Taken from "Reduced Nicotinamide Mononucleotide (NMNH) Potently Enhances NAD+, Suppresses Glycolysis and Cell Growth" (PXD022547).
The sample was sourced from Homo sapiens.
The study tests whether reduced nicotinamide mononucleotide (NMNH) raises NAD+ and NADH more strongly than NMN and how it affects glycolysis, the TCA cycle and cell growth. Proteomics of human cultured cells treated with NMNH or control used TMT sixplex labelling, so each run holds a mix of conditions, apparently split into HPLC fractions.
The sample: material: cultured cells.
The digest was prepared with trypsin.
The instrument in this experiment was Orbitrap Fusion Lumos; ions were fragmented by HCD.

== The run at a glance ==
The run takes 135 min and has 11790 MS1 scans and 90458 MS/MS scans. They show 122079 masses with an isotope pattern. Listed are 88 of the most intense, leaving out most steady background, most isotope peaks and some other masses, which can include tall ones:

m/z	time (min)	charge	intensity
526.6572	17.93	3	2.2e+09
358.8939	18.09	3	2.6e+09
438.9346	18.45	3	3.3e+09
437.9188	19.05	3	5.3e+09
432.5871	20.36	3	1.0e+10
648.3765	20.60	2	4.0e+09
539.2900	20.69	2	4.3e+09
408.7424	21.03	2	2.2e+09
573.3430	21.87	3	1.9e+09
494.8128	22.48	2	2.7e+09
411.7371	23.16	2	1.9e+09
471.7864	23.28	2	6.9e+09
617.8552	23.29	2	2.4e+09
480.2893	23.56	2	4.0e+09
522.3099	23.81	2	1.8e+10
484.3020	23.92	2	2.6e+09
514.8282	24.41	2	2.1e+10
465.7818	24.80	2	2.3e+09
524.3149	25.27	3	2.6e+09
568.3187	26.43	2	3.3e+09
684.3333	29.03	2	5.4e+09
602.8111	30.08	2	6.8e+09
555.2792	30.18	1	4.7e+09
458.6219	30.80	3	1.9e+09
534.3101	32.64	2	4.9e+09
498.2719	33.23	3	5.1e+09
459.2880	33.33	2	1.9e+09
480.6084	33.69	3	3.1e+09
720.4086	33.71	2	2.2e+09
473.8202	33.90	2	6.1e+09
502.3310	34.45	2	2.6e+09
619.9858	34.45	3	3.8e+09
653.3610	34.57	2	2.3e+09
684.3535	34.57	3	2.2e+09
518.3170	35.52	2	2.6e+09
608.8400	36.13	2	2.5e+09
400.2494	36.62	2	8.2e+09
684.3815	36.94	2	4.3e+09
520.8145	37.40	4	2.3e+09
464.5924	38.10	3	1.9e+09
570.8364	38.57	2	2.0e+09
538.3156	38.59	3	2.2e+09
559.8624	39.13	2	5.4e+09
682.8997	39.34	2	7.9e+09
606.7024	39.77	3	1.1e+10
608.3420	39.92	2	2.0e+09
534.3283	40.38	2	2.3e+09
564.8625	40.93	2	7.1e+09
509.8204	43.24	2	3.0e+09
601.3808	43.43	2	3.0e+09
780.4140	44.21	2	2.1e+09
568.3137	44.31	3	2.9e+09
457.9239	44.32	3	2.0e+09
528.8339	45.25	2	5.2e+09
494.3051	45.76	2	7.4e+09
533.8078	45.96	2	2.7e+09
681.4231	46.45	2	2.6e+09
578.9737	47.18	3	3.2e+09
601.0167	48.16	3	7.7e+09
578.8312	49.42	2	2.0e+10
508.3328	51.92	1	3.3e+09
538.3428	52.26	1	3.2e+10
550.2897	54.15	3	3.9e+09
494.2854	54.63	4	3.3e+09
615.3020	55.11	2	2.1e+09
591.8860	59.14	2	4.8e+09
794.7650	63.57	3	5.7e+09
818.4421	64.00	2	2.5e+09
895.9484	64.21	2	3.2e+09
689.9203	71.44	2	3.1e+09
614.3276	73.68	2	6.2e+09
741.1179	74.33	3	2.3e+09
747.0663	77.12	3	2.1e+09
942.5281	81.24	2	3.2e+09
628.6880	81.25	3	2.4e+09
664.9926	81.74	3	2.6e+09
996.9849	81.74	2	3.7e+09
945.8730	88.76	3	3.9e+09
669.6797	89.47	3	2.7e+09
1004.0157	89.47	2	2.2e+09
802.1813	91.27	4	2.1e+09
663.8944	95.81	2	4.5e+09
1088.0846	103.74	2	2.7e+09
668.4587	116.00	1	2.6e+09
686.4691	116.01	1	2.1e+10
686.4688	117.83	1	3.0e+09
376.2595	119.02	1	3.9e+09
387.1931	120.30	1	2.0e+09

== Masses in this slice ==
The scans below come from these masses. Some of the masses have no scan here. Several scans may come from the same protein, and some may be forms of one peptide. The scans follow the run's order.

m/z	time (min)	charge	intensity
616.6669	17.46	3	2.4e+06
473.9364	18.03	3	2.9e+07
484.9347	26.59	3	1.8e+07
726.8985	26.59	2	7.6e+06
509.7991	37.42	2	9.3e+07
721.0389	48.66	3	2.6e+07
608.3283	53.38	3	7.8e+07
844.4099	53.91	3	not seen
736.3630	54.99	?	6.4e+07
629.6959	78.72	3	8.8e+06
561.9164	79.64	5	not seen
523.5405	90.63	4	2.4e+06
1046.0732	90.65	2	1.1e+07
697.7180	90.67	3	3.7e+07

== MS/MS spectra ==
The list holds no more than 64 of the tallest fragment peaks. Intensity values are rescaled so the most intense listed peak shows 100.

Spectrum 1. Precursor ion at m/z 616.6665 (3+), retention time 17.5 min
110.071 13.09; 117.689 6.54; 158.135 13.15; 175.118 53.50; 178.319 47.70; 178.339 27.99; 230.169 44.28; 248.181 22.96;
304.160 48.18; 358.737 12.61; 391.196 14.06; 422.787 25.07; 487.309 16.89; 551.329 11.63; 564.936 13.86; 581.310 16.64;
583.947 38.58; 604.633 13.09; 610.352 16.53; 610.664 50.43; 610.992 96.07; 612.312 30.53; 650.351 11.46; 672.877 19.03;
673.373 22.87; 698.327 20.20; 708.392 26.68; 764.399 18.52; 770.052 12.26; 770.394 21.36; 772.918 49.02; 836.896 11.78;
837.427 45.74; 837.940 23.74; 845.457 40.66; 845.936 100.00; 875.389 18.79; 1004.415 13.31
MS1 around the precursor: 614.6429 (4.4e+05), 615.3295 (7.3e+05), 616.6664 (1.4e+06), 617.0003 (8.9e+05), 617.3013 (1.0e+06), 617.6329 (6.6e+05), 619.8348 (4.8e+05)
Peak labels:
y(1) 175.12
y(2) 304.16
y(7) 875.39
y(8) 1004.42
b(2) 487.31
b(3)++ 422.79
b(5)++ 551.33
b(7)++ 672.88
b(8)++ 708.39
b(9)++ 772.92
b(10)++ 837.43
b(9)-NH3++ 764.40
precursor-H2O+++ 610.66
precursor-NH3+++ 610.99
tag ion 230.17
b(7)++ iso1 673.37
ID: [TMT6plex]-KEK[TMT6plex]EQNEAEER (moderate); else K[TMT6plex]EK[TMT6plex]EQNEAEER (very low)
Localization is not certain.
Protein: Zinc finger protein 638 (ZNF638, Q14966)

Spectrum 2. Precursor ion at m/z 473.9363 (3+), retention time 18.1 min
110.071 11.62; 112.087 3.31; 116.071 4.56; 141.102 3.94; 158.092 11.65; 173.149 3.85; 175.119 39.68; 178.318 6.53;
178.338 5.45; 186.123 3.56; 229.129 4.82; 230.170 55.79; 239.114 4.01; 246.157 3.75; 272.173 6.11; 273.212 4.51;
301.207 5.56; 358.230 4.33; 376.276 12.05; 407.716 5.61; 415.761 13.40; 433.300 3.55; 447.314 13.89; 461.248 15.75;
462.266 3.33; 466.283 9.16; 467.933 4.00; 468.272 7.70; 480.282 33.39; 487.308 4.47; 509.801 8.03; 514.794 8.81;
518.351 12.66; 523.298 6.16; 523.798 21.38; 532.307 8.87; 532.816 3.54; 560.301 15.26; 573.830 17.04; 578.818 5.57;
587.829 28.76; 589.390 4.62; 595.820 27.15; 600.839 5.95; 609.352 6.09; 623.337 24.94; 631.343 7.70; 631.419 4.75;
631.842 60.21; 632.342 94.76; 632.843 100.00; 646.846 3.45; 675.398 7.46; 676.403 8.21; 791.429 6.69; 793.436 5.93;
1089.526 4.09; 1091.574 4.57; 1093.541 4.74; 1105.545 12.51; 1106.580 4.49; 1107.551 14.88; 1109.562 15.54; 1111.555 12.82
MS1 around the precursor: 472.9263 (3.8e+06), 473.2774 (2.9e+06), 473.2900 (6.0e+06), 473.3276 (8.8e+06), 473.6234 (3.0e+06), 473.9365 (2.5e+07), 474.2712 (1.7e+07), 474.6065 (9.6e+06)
Peak labels:
y(1) 175.12
y(2) 246.16
y(4) 461.25
y(8)++ 560.30
b(1) 301.21
b(2) 358.23
b(4)++ 415.76
b(5)++ 480.28
b(6)++ 523.80
b(7)++ 587.83
y(1)-NH3 158.09
y(2)-NH3 229.13
b(6)-H2O++ 514.79
b(7)-H2O++ 578.82
a(1) 273.21
precursor-H2O+++ 467.93
Imm-R-NH3 112.09
tag ion 230.17
ID: [TMT6plex]-AGDK[TMT6plex]ESQAR (very high)
Protein: Plexin-D1 (PLXND1, Q9Y4D7)

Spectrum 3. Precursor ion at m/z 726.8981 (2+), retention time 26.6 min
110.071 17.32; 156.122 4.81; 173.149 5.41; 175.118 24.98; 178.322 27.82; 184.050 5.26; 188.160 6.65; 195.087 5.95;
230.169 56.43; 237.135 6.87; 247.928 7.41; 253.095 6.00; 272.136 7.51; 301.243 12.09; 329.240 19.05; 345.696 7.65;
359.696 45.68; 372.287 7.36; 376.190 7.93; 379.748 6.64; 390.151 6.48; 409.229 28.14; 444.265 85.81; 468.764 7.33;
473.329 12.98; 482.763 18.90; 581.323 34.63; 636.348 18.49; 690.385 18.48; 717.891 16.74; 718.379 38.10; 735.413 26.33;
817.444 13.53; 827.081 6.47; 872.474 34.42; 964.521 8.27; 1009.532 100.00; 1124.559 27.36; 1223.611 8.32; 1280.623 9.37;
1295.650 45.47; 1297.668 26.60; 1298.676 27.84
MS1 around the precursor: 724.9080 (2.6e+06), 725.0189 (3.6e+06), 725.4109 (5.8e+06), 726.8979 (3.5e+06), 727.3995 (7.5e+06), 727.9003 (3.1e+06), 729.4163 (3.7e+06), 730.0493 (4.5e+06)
Peak labels:
y(1) 175.12
y(3) 376.19
y(5) 636.35
y(6) 735.41
y(7) 872.47
y(8) 1009.53
y(9) 1124.56
b(1) 329.24
b(2) 444.27
b(3) 581.32
b(4) 718.38
b(5) 817.44
b(5)++ 409.23
b(6) 964.52
b(6)++ 482.76
y(2)-NH3 272.14
y(6)-NH3++ 359.70
a(1) 301.24
a(4) 690.39
precursor-H2O++ 717.89
int. HV 237.14
int. DH 253.10
int. DHH 390.15
Imm-H 110.07
tag ion 230.17
ID: [TMT6plex]-VDHHVFISNR (very high)
Protein: Zinc finger protein 638 (ZNF638, Q14966)

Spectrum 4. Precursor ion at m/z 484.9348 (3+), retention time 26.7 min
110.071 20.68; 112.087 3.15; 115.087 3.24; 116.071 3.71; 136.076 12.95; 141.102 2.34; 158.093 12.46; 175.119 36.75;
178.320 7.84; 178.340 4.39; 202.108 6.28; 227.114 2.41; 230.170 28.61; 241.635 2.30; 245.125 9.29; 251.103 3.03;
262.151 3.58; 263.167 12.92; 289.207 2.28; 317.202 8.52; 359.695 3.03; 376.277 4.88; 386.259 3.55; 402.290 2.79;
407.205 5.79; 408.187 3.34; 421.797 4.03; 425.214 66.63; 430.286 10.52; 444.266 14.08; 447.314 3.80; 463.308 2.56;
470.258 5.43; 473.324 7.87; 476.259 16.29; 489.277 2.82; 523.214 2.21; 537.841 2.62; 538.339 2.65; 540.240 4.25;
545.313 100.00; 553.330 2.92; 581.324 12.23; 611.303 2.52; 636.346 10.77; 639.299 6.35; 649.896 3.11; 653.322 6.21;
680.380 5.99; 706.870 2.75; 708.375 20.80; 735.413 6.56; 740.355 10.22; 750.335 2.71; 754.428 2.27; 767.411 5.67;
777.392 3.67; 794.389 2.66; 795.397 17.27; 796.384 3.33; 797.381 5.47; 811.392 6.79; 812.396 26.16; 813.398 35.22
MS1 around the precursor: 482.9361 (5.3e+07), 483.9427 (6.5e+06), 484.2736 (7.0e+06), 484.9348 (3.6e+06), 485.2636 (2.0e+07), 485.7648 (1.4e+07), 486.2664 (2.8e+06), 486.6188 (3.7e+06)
Same neutral mass as scan 3, in a different charge state and at about the same time. Recurring here: that scan's b(2), b(3), y(1), y(5) and y(6).
Peak labels:
y(1) 175.12
y(4) 489.28
y(5) 636.35
y(6) 735.41
b(2) 444.27
b(3) 581.32
b(4)++ 359.70
y(1)-NH3 158.09
a(3) 553.33
Imm-H 110.07
Imm-R-NH3 112.09
tag ion 230.17
ID: [TMT6plex]-VDHHVFISNR (very high)
Protein: Zinc finger protein 638 (ZNF638, Q14966)

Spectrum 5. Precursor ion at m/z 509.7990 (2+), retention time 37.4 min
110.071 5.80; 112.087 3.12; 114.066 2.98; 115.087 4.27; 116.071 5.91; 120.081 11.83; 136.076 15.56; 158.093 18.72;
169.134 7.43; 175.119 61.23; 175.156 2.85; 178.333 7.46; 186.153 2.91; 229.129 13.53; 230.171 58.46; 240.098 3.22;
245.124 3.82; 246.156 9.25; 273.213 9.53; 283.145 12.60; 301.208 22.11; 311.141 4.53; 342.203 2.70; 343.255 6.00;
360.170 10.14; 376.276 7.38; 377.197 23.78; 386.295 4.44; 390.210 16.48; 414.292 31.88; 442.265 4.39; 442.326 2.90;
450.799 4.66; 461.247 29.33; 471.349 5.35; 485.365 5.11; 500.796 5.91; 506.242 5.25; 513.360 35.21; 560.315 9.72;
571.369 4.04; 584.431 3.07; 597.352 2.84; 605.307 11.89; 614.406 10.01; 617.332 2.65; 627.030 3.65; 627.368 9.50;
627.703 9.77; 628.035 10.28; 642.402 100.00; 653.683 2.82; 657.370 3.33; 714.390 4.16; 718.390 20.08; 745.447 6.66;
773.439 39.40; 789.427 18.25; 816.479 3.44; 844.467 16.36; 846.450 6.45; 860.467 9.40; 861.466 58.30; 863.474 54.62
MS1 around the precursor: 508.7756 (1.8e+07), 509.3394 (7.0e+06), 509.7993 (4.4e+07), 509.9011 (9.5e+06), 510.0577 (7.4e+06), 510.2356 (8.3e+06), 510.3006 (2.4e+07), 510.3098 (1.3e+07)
Peak labels:
y(1) 175.12
y(2) 246.16
y(3) 377.20
y(4) 506.24
y(5) 605.31
y(6) 718.39
b(1) 301.21
b(2) 414.29
b(3) 513.36
b(4) 642.40
b(5) 773.44
y(1)-NH3 158.09
y(2)-NH3 229.13
y(3)-NH3 360.17
a(1) 273.21
a(2) 386.30
a(3) 485.37
a(4) 614.41
a(5) 745.45
precursor-H2O++ 500.80
int. LVE 342.20
Imm-R-NH3 112.09
tag ion 230.17
ID: [TMT6plex]-ALVEMAR (very high)
Protein: Interferon regulatory factor 3 (IRF3, Q14653)

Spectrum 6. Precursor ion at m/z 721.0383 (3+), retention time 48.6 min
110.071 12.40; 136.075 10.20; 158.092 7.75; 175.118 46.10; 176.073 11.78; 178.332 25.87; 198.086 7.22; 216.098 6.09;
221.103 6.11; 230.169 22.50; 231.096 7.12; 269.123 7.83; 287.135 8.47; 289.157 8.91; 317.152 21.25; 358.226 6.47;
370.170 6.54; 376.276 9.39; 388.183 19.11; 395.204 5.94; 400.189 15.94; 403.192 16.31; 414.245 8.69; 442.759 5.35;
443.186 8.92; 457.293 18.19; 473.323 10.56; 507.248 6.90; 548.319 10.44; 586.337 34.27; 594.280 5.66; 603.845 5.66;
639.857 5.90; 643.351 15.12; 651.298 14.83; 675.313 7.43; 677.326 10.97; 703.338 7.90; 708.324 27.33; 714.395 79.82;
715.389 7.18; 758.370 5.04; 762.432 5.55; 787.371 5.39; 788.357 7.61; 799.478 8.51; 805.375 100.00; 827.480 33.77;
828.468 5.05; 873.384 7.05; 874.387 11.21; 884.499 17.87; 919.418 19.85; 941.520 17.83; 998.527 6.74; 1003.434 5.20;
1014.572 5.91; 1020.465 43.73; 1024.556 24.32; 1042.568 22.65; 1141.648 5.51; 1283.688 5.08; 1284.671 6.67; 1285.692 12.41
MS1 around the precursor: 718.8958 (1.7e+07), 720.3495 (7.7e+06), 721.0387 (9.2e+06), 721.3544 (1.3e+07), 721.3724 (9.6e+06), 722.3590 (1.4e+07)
Peak labels:
y(1) 175.12
y(5) 507.25
y(6) 594.28
y(7) 651.30
y(8) 708.32
y(9) 805.38
y(9)++ 403.19
y(10) 919.42
y(11) 1020.47
b(2) 457.29
b(3) 586.34
b(4) 714.40
b(5) 827.48
b(6) 884.50
b(7) 941.52
b(8) 1042.57
y(1)-NH3 158.09
y(7)-H2O++ 317.15
y(9)-H2O 787.37
y(9)-NH3 788.36
y(11)-NH3 1003.43
b(8)-H2O 1024.56
a(5) 799.48
a(8) 1014.57
int. TN-H2O 198.09
int. TN 216.10
int. NPG 269.12
int. TNPG 370.17
tag ion 230.17
ID: [TMT6plex]-NLEQLGGTVTNPGGSGTSSR (very high)
Protein: Syntaxin-binding protein 2 (STXBP2, Q15833)

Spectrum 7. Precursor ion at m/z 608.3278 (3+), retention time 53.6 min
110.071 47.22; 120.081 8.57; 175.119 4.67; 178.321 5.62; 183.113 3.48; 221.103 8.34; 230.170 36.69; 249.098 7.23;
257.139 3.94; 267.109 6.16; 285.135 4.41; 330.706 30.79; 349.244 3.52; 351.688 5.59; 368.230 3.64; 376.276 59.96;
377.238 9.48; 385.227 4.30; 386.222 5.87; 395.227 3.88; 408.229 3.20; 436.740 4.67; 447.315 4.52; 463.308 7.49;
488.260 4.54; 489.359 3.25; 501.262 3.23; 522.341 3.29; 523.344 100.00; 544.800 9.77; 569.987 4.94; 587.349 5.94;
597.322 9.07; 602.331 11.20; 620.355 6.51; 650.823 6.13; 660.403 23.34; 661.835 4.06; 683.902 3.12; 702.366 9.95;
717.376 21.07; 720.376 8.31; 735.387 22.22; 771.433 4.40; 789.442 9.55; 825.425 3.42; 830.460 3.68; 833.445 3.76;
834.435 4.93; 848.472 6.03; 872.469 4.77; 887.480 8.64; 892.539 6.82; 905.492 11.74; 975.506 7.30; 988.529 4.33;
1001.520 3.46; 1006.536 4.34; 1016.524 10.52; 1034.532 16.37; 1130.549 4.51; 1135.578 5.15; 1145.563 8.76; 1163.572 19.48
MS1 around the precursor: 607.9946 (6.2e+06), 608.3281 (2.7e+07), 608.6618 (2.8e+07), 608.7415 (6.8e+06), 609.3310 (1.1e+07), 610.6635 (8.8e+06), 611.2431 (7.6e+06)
Peak labels: none made
ID: none found

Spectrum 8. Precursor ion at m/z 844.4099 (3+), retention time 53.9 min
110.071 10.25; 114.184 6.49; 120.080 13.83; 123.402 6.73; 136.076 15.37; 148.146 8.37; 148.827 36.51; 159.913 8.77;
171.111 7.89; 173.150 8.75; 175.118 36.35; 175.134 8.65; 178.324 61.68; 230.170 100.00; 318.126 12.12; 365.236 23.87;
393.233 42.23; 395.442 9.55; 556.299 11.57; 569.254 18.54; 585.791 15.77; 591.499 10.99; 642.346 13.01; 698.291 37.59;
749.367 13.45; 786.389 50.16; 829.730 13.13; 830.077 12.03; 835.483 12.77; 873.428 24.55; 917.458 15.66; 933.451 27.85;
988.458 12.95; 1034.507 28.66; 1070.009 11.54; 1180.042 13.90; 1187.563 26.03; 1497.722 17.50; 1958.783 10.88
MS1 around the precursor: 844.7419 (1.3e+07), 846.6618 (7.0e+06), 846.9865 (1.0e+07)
Peak labels:
y(1) 175.12
y(4) 569.25
y(5) 698.29
y(7)++ 585.79
y(10) 1497.72
y(10)++ 749.37
y(12)++ 873.43
y(14)++ 988.46
y(15)++ 1070.01
b(1) 393.23
b(2) 556.30
b(4) 786.39
b(5) 933.45
b(6) 1034.51
b(11)++ 917.46
y(2)-NH3 318.13
a(1) 365.24
Imm-F 120.08
Imm-Y 136.08
tag ion 230.17
ID: [TMT6plex]-YYTEFTPTEK[TMT6plex]DEYAC[Carbamidomethyl]R (very high)
Protein: Beta-2-microglobulin (B2M, P61769)

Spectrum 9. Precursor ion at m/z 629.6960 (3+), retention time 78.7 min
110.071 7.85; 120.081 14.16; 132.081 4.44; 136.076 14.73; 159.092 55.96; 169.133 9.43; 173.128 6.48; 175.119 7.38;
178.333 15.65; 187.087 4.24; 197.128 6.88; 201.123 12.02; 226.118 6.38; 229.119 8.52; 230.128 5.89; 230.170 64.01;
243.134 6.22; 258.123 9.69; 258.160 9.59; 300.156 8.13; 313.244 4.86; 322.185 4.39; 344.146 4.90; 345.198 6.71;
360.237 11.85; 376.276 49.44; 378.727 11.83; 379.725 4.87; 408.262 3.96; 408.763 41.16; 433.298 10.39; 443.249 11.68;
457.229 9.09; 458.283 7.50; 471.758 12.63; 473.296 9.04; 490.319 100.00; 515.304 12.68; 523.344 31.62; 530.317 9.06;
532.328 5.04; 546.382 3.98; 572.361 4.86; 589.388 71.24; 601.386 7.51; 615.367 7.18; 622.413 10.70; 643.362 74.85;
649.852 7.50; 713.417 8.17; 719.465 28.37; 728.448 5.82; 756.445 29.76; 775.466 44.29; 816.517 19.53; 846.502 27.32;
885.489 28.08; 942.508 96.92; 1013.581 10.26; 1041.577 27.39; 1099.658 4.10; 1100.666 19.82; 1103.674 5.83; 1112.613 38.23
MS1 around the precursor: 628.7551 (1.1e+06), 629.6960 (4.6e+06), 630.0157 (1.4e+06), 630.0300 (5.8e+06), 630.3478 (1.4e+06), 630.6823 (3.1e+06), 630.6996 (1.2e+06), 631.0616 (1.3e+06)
Peak labels:
y(1) 376.28
y(2) 490.32
y(3) 589.39
y(4) 775.47
y(5) 846.50
y(6)++ 473.30
b(1) 345.20
b(2) 458.28
b(3) 515.30
b(4) 643.36
b(5) 756.45
b(6) 885.49
b(7) 942.51
b(8) 1041.58
b(9) 1112.61
y(3)-NH3 572.36
y(4)-NH3++ 379.73
a(4) 615.37
a(5) 728.45
a(8) 1013.58
int. AW-CO 230.13
int. LE 243.13
int. AW 258.12
int. LEG 300.16
Imm-W 159.09
tag ion 230.17
ID: [TMT6plex]-DLGQLEGVAWVNK[TMT6plex] (very high)
Protein: Interferon regulatory factor 3 (IRF3, Q14653)

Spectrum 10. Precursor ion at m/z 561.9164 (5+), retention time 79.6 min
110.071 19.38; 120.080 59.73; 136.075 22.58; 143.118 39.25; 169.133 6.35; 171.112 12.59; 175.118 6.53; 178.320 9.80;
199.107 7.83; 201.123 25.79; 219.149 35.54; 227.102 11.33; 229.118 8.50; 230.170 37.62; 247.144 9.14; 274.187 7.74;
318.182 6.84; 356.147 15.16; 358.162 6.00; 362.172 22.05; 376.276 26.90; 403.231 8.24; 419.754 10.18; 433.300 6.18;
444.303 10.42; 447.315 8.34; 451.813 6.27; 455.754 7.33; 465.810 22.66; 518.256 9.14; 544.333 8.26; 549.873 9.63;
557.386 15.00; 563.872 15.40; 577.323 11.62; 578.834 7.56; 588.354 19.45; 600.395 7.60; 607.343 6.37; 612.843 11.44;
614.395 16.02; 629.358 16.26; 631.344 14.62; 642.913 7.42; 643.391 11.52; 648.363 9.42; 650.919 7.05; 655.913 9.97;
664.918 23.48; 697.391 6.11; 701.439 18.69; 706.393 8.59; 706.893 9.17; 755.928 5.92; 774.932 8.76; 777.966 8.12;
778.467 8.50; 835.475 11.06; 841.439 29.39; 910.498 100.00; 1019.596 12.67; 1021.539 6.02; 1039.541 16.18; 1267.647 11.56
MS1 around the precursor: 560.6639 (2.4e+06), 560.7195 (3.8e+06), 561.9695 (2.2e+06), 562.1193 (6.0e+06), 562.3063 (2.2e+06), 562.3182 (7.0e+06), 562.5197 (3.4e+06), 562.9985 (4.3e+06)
Peak labels: none made
ID: unassigned

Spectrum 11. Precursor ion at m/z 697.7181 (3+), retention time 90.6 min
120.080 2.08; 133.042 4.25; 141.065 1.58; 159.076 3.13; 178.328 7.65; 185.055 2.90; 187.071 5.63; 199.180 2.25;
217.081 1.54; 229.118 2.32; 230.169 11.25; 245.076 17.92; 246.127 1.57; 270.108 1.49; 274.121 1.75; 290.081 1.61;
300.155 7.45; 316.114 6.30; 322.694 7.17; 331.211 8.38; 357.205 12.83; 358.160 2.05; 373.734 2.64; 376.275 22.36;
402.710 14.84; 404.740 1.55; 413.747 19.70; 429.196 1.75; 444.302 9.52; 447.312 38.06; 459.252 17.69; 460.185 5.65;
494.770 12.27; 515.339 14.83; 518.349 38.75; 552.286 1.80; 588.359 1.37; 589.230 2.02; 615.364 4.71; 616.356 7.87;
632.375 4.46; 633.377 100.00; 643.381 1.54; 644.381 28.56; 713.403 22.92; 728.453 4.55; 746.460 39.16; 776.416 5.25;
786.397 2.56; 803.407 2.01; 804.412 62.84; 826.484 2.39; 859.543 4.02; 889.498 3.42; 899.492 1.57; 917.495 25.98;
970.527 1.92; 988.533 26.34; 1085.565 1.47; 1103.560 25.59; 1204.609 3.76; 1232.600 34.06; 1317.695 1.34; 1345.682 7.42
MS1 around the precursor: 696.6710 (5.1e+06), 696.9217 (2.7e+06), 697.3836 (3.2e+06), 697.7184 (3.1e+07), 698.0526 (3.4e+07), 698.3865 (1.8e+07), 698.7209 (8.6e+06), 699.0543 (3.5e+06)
Peak labels:
y(1) 376.28
y(2) 447.31
y(3) 518.35
b(2) 444.30
b(3) 515.34
b(4) 644.38
b(5) 804.41
b(6) 917.50
b(7) 988.53
b(8) 1103.56
b(9) 1232.60
b(10) 1345.68
y(4)-NH3 615.36
y(5)-NH3 728.45
b(5)-H2O 786.40
b(6)-H2O 899.49
b(7)-H2O 970.53
a(5) 776.42
a(6) 889.50
a(9) 1204.61
a(10) 1317.70
int. AD-CO 159.08
int. AD 187.07
int. DE-CO 217.08
int. DE 245.08
int. C[Carbamidomethyl]L-CO 246.13
int. C[Carbamidomethyl]L 274.12
int. EC[Carbamidomethyl] 290.08
int. LAD 300.16
int. ADE 316.11
int. DEL 358.16
int. LADE 429.20
int. C[Carbamidomethyl]LAD 460.19
Imm-C(cam) 133.04
tag ion 230.17
ID: [TMT6plex]-TIAEC[Carbamidomethyl]LADELINAAK[TMT6plex] picked at isotope +1 (high)
Protein: Small ribosomal subunit protein uS7 (RPS5, P46782)

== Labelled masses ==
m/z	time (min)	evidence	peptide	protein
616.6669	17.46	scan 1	[TMT6plex]-KEK[TMT6plex]EQNEAEER (site uncertain)	ZNF638
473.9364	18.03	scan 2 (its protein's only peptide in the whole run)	[TMT6plex]-AGDK[TMT6plex]ESQAR	PLXND1 (rests on one peptide)
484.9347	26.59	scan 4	[TMT6plex]-VDHHVFISNR	ZNF638
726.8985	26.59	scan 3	[TMT6plex]-VDHHVFISNR	ZNF638
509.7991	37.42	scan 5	[TMT6plex]-ALVEMAR	IRF3
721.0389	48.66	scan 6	[TMT6plex]-NLEQLGGTVTNPGGSGTSSR	STXBP2
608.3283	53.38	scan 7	unassigned	-
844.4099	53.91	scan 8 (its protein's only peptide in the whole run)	[TMT6plex]-YYTEFTPTEK[TMT6plex]DEYAC[Carbamidomethyl]R	B2M (rests on one peptide)
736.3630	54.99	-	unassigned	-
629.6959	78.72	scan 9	[TMT6plex]-DLGQLEGVAWVNK[TMT6plex]	IRF3
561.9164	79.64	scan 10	unassigned	-
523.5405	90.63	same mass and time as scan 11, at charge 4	[TMT6plex]-TIAEC[Carbamidomethyl]LADELINAAK[TMT6plex] picked at isotope +1	RPS5
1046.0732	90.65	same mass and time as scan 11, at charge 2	[TMT6plex]-TIAEC[Carbamidomethyl]LADELINAAK[TMT6plex] picked at isotope +1	RPS5
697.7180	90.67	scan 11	[TMT6plex]-TIAEC[Carbamidomethyl]LADELINAAK[TMT6plex] picked at isotope +1	RPS5

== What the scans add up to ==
- Scans 1, 3 and 4: 2 peptides of Zinc finger protein 638 (ZNF638, Q14966). These scans cover residues 1034-1043 and 1965-1975 of its 1978 residues.
- Scans 5 and 9: 2 peptides of Interferon regulatory factor 3 (IRF3, Q14653). These scans cover residues 17-29 and 374-380 of its 427 residues.